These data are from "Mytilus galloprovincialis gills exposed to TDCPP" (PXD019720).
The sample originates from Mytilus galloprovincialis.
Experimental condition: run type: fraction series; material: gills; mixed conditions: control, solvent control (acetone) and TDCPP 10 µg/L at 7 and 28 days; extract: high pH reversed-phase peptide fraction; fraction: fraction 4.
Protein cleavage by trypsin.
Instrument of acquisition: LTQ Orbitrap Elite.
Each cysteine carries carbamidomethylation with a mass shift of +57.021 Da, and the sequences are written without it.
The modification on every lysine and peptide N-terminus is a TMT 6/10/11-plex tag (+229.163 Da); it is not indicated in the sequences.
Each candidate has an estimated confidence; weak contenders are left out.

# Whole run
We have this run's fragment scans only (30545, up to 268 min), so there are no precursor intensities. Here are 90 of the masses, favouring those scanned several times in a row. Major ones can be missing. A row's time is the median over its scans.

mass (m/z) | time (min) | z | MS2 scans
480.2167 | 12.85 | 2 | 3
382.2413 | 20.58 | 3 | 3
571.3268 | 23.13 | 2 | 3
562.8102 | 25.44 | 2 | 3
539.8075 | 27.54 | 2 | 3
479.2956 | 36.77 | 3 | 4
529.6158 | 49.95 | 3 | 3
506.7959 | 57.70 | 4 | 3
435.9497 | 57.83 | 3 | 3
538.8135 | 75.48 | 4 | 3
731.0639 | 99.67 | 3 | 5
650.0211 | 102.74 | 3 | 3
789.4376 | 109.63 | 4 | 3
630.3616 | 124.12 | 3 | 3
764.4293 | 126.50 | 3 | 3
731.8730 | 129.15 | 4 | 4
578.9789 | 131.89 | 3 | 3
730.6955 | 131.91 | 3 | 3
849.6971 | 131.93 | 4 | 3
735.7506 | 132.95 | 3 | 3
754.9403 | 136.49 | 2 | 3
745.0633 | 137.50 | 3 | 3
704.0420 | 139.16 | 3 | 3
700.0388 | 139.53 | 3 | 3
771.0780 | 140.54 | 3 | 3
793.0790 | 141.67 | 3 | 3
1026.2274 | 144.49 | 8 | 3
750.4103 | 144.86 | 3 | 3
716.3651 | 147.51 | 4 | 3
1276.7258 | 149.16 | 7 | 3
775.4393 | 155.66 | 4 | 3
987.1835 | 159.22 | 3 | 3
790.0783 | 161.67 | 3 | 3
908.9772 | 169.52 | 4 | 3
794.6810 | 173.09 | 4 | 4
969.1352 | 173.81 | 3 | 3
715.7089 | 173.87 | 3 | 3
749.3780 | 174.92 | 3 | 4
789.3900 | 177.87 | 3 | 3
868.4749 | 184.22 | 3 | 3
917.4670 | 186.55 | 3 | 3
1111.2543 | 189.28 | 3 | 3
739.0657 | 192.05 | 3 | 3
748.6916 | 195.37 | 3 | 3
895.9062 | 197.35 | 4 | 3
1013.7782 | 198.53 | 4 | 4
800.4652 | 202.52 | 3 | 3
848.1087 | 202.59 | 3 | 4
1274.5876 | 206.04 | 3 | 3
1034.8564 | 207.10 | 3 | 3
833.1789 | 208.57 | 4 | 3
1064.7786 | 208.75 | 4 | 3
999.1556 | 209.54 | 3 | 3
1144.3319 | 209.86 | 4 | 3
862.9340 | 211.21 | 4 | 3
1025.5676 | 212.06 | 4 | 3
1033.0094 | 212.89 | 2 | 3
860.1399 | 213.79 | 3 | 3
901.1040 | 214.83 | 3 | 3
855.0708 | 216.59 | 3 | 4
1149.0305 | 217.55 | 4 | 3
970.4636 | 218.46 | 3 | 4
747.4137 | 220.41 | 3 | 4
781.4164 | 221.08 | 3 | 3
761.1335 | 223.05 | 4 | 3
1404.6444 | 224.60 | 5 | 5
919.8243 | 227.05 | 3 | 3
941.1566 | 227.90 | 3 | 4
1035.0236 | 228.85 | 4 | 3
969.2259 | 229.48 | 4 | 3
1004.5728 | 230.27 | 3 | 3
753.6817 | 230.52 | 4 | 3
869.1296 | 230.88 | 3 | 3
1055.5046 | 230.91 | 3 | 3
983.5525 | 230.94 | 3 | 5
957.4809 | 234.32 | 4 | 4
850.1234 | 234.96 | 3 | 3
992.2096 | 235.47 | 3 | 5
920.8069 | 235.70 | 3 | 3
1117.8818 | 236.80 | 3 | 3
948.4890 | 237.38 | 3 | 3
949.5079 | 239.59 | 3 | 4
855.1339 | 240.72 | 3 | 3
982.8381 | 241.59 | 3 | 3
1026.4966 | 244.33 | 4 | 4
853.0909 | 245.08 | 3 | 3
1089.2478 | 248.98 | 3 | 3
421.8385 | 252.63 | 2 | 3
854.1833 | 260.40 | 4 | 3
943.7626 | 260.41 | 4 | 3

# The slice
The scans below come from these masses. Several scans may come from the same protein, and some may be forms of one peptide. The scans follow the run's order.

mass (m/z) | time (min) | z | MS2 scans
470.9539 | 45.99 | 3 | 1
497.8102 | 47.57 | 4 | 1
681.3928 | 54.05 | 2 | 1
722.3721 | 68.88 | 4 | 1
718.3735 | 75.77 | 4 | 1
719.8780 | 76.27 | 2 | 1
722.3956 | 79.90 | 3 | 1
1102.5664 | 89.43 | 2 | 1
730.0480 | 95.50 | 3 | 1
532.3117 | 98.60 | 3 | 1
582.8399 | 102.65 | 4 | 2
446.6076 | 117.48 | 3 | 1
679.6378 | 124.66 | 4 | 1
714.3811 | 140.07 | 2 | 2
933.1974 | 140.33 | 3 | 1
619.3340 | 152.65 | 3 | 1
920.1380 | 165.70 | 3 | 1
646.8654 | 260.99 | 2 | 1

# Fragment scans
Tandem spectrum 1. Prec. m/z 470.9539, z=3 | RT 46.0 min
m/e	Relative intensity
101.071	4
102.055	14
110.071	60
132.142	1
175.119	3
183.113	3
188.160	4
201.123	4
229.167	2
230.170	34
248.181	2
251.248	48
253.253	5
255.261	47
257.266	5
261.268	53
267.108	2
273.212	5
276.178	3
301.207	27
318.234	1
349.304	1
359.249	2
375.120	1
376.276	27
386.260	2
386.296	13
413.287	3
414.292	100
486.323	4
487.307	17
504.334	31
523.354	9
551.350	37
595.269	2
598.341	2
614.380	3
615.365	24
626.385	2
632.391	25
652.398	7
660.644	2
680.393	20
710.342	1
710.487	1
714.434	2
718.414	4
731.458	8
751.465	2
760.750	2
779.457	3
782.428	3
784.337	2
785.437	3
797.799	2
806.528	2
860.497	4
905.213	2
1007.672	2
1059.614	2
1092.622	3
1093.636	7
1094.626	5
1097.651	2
Top hit: AIHEVQQK
How sure: high
Protein: Dynein regulatory complex subunit 4 (MGAL_10B047056, A0A8B6FMQ5)
Interpreted peaks: b(2) = 414.292; imm. H = 110.071; b(3) = 551.350; cleaved tag = 230.170; y(2) = 504.334; b(1) = 301.207; y(1) = 376.276; y(3) = 632.391; y(3)-NH3 = 615.365; b(4) = 680.393; y(2)-NH3 = 487.307; imm. E = 102.055; a(2) = 386.296; a(3) = 523.354; y(4) = 731.458; a(4) = 652.398; a(1) = 273.212; imm. Q = 101.071; y(5) = 860.497; y(2)-H2O = 486.323; b(5) = 779.457; y(3)-H2O = 614.380; b(3)^2 = 276.178; a(5) = 751.465; int(HE) = 267.108; y(4)-NH3 = 714.434; y(1)-NH3 = 359.249

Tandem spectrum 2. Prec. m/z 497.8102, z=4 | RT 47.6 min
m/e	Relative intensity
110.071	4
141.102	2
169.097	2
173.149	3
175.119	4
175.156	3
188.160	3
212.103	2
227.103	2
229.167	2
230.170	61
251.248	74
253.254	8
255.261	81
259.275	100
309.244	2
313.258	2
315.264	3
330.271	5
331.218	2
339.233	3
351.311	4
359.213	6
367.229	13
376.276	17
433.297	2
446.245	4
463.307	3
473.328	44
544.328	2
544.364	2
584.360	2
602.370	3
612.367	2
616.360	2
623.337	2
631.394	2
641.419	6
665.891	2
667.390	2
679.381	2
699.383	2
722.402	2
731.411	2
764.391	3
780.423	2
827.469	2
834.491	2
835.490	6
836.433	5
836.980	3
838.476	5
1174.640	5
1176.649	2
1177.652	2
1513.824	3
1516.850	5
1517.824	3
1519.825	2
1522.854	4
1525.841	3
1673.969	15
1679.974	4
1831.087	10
Top hit: ESPKKEEPK
How sure: fairly high
Protein: Heterogeneous nuclear ribonucleoprotein U-like protein 1 (MGAL_10B089237, A0A8B6GMB0)
Interpreted peaks: cleaved tag = 230.170; y(2) = 473.328; y(1) = 376.276; b(1) = 359.213; b(2) = 446.245; y(3) = 602.370; a(1) = 331.218; y(4) = 731.411; y(3)-H2O = 584.360

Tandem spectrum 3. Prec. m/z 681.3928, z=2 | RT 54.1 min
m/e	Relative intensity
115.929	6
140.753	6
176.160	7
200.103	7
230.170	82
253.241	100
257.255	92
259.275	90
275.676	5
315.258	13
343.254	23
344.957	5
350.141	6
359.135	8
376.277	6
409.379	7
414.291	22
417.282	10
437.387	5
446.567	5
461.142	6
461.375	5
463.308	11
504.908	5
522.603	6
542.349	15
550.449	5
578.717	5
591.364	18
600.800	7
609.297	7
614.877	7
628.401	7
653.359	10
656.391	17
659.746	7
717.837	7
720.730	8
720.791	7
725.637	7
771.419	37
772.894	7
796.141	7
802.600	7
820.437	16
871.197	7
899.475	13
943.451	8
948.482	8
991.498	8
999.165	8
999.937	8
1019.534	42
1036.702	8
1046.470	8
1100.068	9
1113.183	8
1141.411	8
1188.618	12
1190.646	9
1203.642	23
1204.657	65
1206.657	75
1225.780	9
Top hit: LAQNDQSK
How sure: high
Protein: Dynein regulatory complex subunit 4 (MGAL_10B047056, A0A8B6FMQ5)
Interpreted peaks: cleaved tag = 230.170; y(7) = 1019.534; b(5) = 771.419; b(1) = 343.254; b(2) = 414.291; y(3) = 591.364; b(4) = 656.391; y(5) = 820.437; b(3) = 542.349; b(6) = 899.475; a(1) = 315.258; y(2) = 463.308; y(6) = 948.482; a(4) = 628.401; y(1) = 376.277

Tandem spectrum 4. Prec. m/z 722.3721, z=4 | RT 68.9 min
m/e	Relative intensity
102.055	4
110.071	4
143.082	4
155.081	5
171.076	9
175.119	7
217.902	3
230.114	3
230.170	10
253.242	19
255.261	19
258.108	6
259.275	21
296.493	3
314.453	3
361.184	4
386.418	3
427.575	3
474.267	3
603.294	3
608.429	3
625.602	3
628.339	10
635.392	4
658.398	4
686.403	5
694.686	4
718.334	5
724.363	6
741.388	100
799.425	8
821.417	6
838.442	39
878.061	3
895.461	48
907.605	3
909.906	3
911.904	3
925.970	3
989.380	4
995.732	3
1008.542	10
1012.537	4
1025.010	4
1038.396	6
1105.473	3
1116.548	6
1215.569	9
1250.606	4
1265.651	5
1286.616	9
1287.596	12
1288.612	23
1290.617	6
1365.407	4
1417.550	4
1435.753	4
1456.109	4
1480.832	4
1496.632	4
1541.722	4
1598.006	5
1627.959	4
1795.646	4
Top hit: RGPSGERGPSGPAGEP[+15.9949]GSLGPP[+15.9949]GPIGER
How sure: very low
Protein: Collagen, type I, alpha (MGAL_10B045976, A0A8B6F890), if the peptide is right
Interpreted peaks: y(7) = 741.388; y(9) = 895.461; y(8) = 838.442; cleaved tag = 230.170; y(6) = 628.339; y(10) = 1008.542; int(P[+15.9949]G) = 171.076; y(1) = 175.119; y(7)-NH3 = 724.363; int(AGE) = 258.108; y(8)-NH3 = 821.417; int(GP) = 155.081; y(13) = 1265.651; int(P[+15.9949]G-CO) = 143.082; y(3) = 361.184; b(13) = 1435.753; b(20)^2 = 1025.010; imm. E = 102.055; y(4) = 474.267

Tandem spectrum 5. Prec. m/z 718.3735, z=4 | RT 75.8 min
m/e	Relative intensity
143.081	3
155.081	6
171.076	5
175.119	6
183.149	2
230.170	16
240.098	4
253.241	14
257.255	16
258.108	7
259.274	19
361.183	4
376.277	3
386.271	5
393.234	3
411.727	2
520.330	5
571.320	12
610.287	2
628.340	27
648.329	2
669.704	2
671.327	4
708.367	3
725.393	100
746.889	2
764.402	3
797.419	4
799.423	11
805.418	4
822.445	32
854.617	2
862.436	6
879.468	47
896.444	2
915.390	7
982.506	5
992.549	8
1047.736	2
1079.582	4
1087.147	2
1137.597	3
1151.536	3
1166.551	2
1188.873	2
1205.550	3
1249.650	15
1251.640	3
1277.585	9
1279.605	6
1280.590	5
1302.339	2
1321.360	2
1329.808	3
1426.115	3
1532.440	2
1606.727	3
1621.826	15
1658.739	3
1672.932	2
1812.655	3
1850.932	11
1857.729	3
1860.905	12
Top hit: RGPSGERGPSGPAGEP[+15.9949]GSLGPPGPIGER
How sure: low
Protein: Collagen, type I, alpha (MGAL_10B045976, A0A8B6F890), if the peptide is right
Interpreted peaks: y(7) = 725.393; y(9) = 879.468; y(8) = 822.445; y(6) = 628.340; cleaved tag = 230.170; y(13) = 1249.650; b(15) = 1621.826; y(5) = 571.320; b(18)-H2O = 1860.905; y(10) = 992.549; int(AGE) = 258.108; int(GP) = 155.081; y(1) = 175.119; y(9)-NH3 = 862.436; int(P[+15.9949]G) = 171.076; b(1) = 386.271; y(11) = 1079.582; int(AGE-H2O) = 240.098; y(3) = 361.183; y(8)-NH3 = 805.418; int(P[+15.9949]G-CO) = 143.081; y(7)-NH3 = 708.367; b(17)^2 = 896.444; y(8)^2 = 411.727; b(14)^2 = 746.889

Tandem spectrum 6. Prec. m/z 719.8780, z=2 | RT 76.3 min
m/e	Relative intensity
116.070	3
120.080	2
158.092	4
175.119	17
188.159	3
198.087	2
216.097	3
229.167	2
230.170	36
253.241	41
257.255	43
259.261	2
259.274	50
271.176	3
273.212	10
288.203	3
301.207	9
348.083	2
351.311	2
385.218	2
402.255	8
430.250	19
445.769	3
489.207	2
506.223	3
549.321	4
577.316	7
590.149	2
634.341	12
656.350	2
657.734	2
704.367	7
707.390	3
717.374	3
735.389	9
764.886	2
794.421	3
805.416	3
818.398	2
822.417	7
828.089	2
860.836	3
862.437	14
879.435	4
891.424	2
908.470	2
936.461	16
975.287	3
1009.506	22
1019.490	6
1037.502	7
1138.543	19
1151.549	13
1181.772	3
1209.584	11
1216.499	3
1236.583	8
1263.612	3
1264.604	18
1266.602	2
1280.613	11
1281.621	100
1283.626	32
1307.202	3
Top hit: AEFGTSGGTNIR
How sure: high
Protein: Uncharacterized protein (MGAL_10B034925, A0A8B6FB62)
Interpreted peaks: cleaved tag = 230.170; y(10) = 1009.506; y(11) = 1138.543; b(2) = 430.250; y(1) = 175.119; b(8) = 936.461; y(9) = 862.437; b(10) = 1151.549; b(4) = 634.341; a(1) = 273.212; b(5) = 735.389; b(1) = 301.207; a(2) = 402.255; b(9) = 1037.502; b(6) = 822.417; y(7) = 704.367; b(3) = 577.316; b(9)-H2O = 1019.490; a(3) = 549.321; b(7) = 879.435; y(1)-NH3 = 158.092; y(8) = 805.416; y(2) = 288.203; a(6) = 794.421; int(GGT) = 216.097; a(5) = 707.390; b(5)-H2O = 717.374; y(2)-NH3 = 271.176; int(GGT-H2O) = 198.087; a(8) = 908.470; imm. F = 120.080; y(3)-NH3 = 385.218

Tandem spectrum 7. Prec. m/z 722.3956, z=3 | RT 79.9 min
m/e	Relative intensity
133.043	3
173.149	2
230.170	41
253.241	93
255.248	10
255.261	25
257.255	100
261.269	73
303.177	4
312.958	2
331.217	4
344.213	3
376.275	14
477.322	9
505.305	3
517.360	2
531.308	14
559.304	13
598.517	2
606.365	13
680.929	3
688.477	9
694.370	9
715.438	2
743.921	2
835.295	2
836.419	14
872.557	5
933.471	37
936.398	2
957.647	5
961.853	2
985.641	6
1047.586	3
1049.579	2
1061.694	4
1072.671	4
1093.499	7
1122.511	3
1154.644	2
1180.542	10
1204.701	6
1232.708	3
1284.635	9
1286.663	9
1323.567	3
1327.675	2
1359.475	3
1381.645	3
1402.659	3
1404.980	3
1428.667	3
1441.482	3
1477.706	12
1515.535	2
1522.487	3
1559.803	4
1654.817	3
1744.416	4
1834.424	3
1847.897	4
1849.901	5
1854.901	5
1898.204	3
Top hit: TKPSISCPDDQ[+0.9840]TK
How sure: high
Protein: Laminin G domain-containing protein (MGAL_10B092396A, A0A8B6CD52)
Interpreted peaks: cleaved tag = 230.170; y(6) = 933.471; y(1) = 376.275; y(5) = 836.419; y(3) = 606.365; y(11) = 1477.706; y(8) = 1180.542; b(2) = 688.477; y(2) = 477.322; y(7) = 1093.499; b(5) = 985.641; a(5) = 957.647; b(4) = 872.557; b(10) = 1559.803; b(6) = 1072.671; b(1) = 331.217; imm. C(cam) = 133.043; b(7) = 1232.708

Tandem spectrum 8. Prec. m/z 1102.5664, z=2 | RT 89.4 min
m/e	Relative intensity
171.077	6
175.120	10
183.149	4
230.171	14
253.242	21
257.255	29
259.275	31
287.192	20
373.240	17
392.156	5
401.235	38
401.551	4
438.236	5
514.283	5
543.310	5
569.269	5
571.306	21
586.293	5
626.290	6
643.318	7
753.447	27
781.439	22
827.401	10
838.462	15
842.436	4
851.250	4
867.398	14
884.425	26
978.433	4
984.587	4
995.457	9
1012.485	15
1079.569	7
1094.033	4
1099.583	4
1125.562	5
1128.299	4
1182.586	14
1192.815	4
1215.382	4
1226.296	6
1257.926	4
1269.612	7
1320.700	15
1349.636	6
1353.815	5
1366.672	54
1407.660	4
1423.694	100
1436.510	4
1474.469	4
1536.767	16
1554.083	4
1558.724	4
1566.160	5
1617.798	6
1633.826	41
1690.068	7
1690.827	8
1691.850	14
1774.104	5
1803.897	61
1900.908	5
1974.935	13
Top hit: GNP[+15.9949]GPIGPSGIQGPSGPQGER
How sure: fairly high
Protein: Collagen, type I, alpha (MGAL_10B045976, A0A8B6F890)
Interpreted peaks: y(15) = 1423.694; y(19) = 1803.897; y(14) = 1366.672; y(17) = 1633.826; b(2) = 401.235; a(6) = 753.447; y(9) = 884.425; b(6) = 781.439; b(4) = 571.306; b(1) = 287.192; a(2) = 373.240; y(16) = 1536.767; b(7) = 838.462; y(10) = 1012.485; b(12) = 1320.700; y(9)-NH3 = 867.398; cleaved tag = 230.171; y(12) = 1182.586; y(1) = 175.120; y(8) = 827.401; y(10)-NH3 = 995.457; b(10) = 1079.569; y(13) = 1269.612; y(6) = 643.318; y(14)-NH3 = 1349.636; int(P[+15.9949]G) = 171.077; y(6)-NH3 = 626.290; y(5)-NH3 = 569.269; int(P[+15.9949]GPIG) = 438.236; y(20)-NH3 = 1900.908; b(3) = 514.283; a(4) = 543.310; y(5) = 586.293; y(11) = 1125.562

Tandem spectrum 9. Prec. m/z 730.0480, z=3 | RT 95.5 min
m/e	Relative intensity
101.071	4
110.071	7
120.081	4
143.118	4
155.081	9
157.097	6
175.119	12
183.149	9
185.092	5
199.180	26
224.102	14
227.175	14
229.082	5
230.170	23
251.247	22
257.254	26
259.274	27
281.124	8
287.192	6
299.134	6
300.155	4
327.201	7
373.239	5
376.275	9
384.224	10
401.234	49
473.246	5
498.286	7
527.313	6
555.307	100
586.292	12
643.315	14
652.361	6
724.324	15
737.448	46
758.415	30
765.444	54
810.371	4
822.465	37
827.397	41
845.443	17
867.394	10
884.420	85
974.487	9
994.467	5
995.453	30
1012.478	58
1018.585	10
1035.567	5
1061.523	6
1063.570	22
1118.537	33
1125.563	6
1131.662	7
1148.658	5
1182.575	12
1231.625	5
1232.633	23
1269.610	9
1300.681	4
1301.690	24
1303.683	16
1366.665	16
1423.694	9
Relative to scan 8, this peptide measures about 16.00 Da lighter. Recurring here: that scan's y(8), y(9), y(10), y(11), y(12), y(13), y(14) and y(15). Moved by the same mass: scan 8's b(3) to 498.286, b(4) to 555.307, b(6) to 765.444, b(7) to 822.465, b(10) to 1063.570.
Top hit: GNPGPIGPSGIQGPSGPQGER
How sure: high
Protein: Collagen, type I, alpha (MGAL_10B045976, A0A8B6F890)
Interpreted peaks: b(4) = 555.307; y(9) = 884.420; y(10) = 1012.478; b(6) = 765.444; b(2) = 401.234; a(6) = 737.448; y(8) = 827.397; b(7) = 822.465; y(10)-NH3 = 995.453; cleaved tag = 230.170; b(10) = 1063.570; y(14) = 1366.665; y(6) = 643.315; y(1) = 175.119; y(12) = 1182.575; y(5) = 586.292; y(9)-NH3 = 867.394; y(13) = 1269.610; y(15) = 1423.694; int(PG) = 155.081; b(3) = 498.286; y(11) = 1125.563; b(5) = 652.361; int(PS-CO) = 157.097; b(1) = 287.192; int(GPSG) = 299.134; a(4) = 527.313; int(PS) = 185.092; y(10)-H2O = 994.467; a(2) = 373.239; imm. Q = 101.071; y(8)-NH3 = 810.371

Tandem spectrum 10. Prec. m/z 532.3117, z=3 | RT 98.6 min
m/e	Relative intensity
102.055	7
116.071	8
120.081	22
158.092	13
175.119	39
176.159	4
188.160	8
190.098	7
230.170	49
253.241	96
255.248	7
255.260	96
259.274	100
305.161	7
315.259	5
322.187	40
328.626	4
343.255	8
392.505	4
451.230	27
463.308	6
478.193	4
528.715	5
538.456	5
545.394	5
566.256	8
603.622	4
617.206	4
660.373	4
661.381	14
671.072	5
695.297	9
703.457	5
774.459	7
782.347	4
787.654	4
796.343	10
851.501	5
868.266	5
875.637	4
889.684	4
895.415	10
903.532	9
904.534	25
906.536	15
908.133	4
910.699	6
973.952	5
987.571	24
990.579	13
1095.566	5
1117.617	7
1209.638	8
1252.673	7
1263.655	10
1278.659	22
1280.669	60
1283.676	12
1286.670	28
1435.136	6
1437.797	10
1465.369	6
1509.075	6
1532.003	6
Top hit: LKVTEDEFR
How sure: high
Protein: Dynein regulatory complex subunit 4 (MGAL_10B047056, A0A8B6FMQ5)
Interpreted peaks: cleaved tag = 230.170; y(2) = 322.187; y(1) = 175.119; y(3) = 451.230; imm. F = 120.081; y(1)-NH3 = 158.092; y(7) = 895.415; y(6) = 796.343; y(5) = 695.297; y(4) = 566.256; b(1) = 343.255; y(2)-NH3 = 305.161; y(8) = 1252.673; imm. E = 102.055; a(1) = 315.259

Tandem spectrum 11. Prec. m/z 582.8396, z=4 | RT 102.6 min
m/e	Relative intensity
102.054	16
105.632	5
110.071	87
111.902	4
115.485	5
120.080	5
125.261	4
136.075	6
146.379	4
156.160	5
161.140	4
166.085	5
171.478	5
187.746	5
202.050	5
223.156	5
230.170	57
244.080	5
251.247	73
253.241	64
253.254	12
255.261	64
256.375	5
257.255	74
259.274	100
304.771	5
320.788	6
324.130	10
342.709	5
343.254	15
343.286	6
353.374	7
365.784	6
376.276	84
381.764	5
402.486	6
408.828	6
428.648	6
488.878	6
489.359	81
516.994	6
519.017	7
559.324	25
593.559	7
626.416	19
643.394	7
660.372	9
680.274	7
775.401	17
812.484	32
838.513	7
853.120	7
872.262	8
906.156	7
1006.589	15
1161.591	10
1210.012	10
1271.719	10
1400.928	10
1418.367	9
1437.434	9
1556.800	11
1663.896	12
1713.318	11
Top hit: ITDTDGKEVVGEHLK
How sure: high
Protein: WD repeat-containing protein 35 (MGAL_10B057887, A0A8B6BT49)
Interpreted peaks: imm. H = 110.071; y(1) = 376.276; y(2) = 489.359; cleaved tag = 230.170; y(5) = 812.484; b(3) = 559.324; y(3) = 626.416; b(5) = 775.401; imm. E = 102.054; b(1) = 343.254; int(GEH) = 324.130; b(4) = 660.372; int(GKEV) = 643.394

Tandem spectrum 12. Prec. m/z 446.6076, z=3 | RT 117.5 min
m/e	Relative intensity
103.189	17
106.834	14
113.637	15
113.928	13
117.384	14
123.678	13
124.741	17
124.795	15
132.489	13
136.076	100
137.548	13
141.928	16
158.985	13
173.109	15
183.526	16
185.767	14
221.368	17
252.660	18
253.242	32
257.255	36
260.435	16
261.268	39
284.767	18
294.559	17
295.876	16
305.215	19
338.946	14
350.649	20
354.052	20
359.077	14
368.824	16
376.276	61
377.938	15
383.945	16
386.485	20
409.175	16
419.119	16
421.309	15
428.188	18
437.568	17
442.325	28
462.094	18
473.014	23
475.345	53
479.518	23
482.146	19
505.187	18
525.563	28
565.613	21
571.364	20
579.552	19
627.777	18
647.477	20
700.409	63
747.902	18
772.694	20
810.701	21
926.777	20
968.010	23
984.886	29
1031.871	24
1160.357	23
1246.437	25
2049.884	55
Top hit: LVEEYVK
How sure: fairly high
Protein: Heterogeneous nuclear ribonucleoprotein U-like protein 1 (MGAL_10B089237, A0A8B6GMB0)
Interpreted peaks: imm. Y = 136.076; b(4) = 700.409; y(1) = 376.276; y(2) = 475.345; b(2) = 442.325; b(3) = 571.364

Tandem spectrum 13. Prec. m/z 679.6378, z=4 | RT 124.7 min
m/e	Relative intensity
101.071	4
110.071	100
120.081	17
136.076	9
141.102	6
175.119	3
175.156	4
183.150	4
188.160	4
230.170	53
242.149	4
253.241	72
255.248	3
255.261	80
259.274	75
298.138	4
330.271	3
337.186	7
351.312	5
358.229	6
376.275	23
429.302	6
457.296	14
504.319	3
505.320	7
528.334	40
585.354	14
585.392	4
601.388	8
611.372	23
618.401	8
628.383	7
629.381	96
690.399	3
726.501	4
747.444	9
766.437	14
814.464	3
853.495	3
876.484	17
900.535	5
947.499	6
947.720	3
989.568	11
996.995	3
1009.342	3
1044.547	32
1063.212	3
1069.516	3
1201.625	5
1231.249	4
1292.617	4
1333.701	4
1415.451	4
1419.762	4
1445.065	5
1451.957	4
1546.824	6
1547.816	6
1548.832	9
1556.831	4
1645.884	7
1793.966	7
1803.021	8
Top hit: AGVATHFVQDNKIEELEK
How sure: high
Protein: 3-hydroxyisobutyryl-CoA hydrolase, mitochondrial (MGAL_10B003007, A0A8B6DLS0)
Interpreted peaks: imm. H = 110.071; b(5) = 629.381; cleaved tag = 230.170; b(4) = 528.334; y(1) = 376.275; b(5)-H2O = 611.372; y(5) = 876.484; imm. F = 120.081; b(6) = 766.437; b(3) = 457.296; y(6) = 989.568; y(4) = 747.444; a(5) = 601.388; y(11) = 1803.021; y(3) = 618.401; y(2) = 505.320; a(3) = 429.302; b(2) = 358.229; imm. Q = 101.071; int(NKI) = 585.392

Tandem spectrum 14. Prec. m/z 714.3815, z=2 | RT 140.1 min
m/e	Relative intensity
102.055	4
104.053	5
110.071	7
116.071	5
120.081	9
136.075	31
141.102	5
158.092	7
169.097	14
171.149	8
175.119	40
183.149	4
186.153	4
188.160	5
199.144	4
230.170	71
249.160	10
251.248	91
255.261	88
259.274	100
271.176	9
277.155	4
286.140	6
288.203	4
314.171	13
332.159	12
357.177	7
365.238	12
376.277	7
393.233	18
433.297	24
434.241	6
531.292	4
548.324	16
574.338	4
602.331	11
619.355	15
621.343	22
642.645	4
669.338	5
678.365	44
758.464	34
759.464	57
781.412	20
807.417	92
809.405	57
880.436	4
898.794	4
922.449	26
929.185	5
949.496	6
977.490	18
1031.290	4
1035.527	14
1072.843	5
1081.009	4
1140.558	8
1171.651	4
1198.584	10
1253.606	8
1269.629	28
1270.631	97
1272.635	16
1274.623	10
Top hit: YIDGMPAYLR
How sure: high
Protein: Laminin G domain-containing protein (MGAL_10B092396A, A0A8B6CD52)
Interpreted peaks: y(7) = 807.417; cleaved tag = 230.170; b(5) = 809.405; b(4) = 678.365; y(1) = 175.119; imm. Y = 136.075; y(8) = 922.449; b(3) = 621.343; a(5) = 781.412; b(7) = 977.490; b(1) = 393.233; y(5) = 619.355; y(9) = 1035.527; int(PAY) = 332.159; a(1) = 365.238; y(5)-NH3 = 602.331; y(2)-NH3 = 271.176; b(8) = 1140.558; y(1)-NH3 = 158.092; a(7) = 949.496; y(3)-NH3 = 434.241; int(IDG) = 286.140; imm. M = 104.053; y(2) = 288.203

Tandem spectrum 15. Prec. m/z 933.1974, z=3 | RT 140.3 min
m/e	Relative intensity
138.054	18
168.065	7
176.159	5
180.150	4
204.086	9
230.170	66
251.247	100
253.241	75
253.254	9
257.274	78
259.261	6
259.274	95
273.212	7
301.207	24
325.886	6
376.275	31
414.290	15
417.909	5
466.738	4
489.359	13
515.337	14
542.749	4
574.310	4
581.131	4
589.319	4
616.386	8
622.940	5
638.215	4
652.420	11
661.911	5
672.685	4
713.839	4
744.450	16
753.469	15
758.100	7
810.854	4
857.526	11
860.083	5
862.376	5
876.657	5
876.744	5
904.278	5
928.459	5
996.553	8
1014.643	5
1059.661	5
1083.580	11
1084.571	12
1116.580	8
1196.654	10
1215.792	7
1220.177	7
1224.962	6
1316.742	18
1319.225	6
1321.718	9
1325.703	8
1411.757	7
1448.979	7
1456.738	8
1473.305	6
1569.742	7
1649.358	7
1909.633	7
Top hit: ALTTQLKEEELSNETYIK
How sure: high
Protein: Dynein regulatory complex subunit 4 (MGAL_10B047056, A0A8B6FMQ5)
Interpreted peaks: cleaved tag = 230.170; y(1) = 376.275; b(1) = 301.207; b(5) = 744.450; b(2) = 414.290; y(4) = 753.469; b(3) = 515.337; y(2) = 489.359; y(7) = 1083.580; y(3) = 652.420; b(6) = 857.526; b(4) = 616.386; y(6) = 996.553; y(9) = 1325.703; a(1) = 273.212

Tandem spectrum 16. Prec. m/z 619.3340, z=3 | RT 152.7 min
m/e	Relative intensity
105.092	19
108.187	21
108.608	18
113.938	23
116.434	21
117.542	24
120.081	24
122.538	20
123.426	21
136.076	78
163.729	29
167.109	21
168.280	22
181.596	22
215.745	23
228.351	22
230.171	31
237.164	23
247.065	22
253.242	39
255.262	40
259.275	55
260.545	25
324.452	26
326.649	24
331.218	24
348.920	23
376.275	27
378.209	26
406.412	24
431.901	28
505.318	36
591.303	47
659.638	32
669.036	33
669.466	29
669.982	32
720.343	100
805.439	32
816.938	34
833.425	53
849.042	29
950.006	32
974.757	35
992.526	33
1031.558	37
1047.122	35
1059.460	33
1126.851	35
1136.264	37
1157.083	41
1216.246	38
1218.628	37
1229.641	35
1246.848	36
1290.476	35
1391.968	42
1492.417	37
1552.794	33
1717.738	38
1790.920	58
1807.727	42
Top hit: TMEEIYQNLEK
How sure: high
Protein: 3-hydroxyisobutyryl-CoA hydrolase, mitochondrial (MGAL_10B003007, A0A8B6DLS0)
Interpreted peaks: b(4) = 720.343; imm. Y = 136.076; b(5) = 833.425; b(3) = 591.303; y(2) = 505.318; cleaved tag = 230.171; y(1) = 376.275; b(1) = 331.218

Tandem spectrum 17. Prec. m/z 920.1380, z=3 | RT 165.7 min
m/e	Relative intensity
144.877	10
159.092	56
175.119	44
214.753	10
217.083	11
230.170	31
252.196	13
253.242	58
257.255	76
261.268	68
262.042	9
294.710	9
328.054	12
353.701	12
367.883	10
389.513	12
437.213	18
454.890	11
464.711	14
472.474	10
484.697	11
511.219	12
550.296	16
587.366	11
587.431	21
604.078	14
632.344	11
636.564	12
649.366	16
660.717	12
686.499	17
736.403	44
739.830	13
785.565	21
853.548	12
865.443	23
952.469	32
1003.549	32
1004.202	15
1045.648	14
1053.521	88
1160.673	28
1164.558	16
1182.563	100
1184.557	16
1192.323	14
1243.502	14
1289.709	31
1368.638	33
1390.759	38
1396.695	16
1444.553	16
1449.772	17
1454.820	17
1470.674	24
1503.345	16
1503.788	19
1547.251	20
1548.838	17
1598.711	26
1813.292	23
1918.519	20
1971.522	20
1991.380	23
Top hit: KVVMEDETWETSESVLFDR
How sure: high
Protein: Heterogeneous nuclear ribonucleoprotein U-like protein 1 (MGAL_10B089237, A0A8B6GMB0)
Interpreted peaks: y(10) = 1182.563; y(9) = 1053.521; imm. W = 159.092; y(1) = 175.119; y(6) = 736.403; b(8) = 1390.759; y(11) = 1368.638; y(8) = 952.469; b(7) = 1289.709; cleaved tag = 230.170; b(6) = 1160.673; y(13) = 1598.711; y(7) = 865.443; b(3) = 785.565; b(1) = 587.431; y(3) = 437.213; b(2) = 686.499; y(4) = 550.296; y(5) = 649.366; y(10)-H2O = 1164.558; b(5) = 1045.648; int(SE) = 217.083; y(5)-NH3 = 632.344

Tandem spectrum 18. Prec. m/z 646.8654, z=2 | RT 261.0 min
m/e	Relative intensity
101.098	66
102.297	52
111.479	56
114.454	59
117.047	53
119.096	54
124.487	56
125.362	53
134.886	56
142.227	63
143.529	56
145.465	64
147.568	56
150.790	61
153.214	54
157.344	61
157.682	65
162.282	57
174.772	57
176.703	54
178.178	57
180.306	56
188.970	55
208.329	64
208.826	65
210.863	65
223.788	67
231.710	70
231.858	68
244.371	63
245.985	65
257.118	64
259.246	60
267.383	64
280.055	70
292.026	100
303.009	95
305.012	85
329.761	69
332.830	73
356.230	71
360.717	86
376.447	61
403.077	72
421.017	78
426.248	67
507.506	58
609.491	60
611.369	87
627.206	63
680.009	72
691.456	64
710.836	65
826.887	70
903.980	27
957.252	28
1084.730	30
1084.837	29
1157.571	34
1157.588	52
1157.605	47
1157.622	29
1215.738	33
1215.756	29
Top hit: unknown

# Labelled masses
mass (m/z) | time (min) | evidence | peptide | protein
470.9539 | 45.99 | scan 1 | AIHEVQQK | Dynein regulatory complex subunit 4 (A0A8B6FMQ5)
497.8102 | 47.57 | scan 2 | ESPKKEEPK | Heterogeneous nuclear ribonucleoprotein U-like protein 1 (A0A8B6GMB0)
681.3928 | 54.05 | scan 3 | LAQNDQSK | Dynein regulatory complex subunit 4 (A0A8B6FMQ5)
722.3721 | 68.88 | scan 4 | RGPSGERGPSGPAGEP[+15.9949]GSLGPP[+15.9949]GPIGER (only a guess) | Collagen, type I, alpha (A0A8B6F890), if the peptide is right
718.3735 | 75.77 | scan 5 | RGPSGERGPSGPAGEP[+15.9949]GSLGPPGPIGER (only a guess) | Collagen, type I, alpha (A0A8B6F890), if the peptide is right
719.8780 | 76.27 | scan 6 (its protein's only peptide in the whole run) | AEFGTSGGTNIR | Uncharacterized protein (A0A8B6FB62) (rests on one peptide)
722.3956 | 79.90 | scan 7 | TKPSISCPDDQ[+0.9840]TK | Laminin G domain-containing protein (A0A8B6CD52)
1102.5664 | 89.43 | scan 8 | GNP[+15.9949]GPIGPSGIQGPSGPQGER | Collagen, type I, alpha (A0A8B6F890)
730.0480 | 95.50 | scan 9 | GNPGPIGPSGIQGPSGPQGER | Collagen, type I, alpha (A0A8B6F890)
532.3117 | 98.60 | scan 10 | LKVTEDEFR | Dynein regulatory complex subunit 4 (A0A8B6FMQ5)
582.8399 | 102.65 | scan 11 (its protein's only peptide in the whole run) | ITDTDGKEVVGEHLK | WD repeat-containing protein 35 (A0A8B6BT49) (rests on one peptide)
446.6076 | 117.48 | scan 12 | LVEEYVK | Heterogeneous nuclear ribonucleoprotein U-like protein 1 (A0A8B6GMB0)
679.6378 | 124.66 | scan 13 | AGVATHFVQDNKIEELEK | 3-hydroxyisobutyryl-CoA hydrolase, mitochondrial (A0A8B6DLS0)
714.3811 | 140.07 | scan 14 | YIDGMPAYLR | Laminin G domain-containing protein (A0A8B6CD52)
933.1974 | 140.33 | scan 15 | ALTTQLKEEELSNETYIK | Dynein regulatory complex subunit 4 (A0A8B6FMQ5)
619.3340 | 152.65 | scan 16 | TMEEIYQNLEK | 3-hydroxyisobutyryl-CoA hydrolase, mitochondrial (A0A8B6DLS0)
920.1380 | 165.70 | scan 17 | KVVMEDETWETSESVLFDR | Heterogeneous nuclear ribonucleoprotein U-like protein 1 (A0A8B6GMB0)
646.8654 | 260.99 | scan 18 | not assigned | -

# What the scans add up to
- Scans 1, 3, 10 and 15: 4 peptides of Dynein regulatory complex subunit 4 (MGAL_10B047056, A0A8B6FMQ5). These scans cover residues 417-424, 435-452, 605-613 and 643-650 of its 769 residues.
- Scans 2, 12 and 17: 3 peptides of Heterogeneous nuclear ribonucleoprotein U-like protein 1 (MGAL_10B089237, A0A8B6GMB0). These scans cover residues 106-114, 221-239 and 591-597 of its 823 residues.
- Scans 7 and 14: 2 peptides of Laminin G domain-containing protein (MGAL_10B092396A, A0A8B6CD52). These scans cover residues 4-13 and 211-223 of its 352 residues.
- Scans 13 and 16: 2 peptides of 3-hydroxyisobutyryl-CoA hydrolase, mitochondrial (MGAL_10B003007, A0A8B6DLS0). These scans cover residues 213-230 and 279-289 of its 390 residues.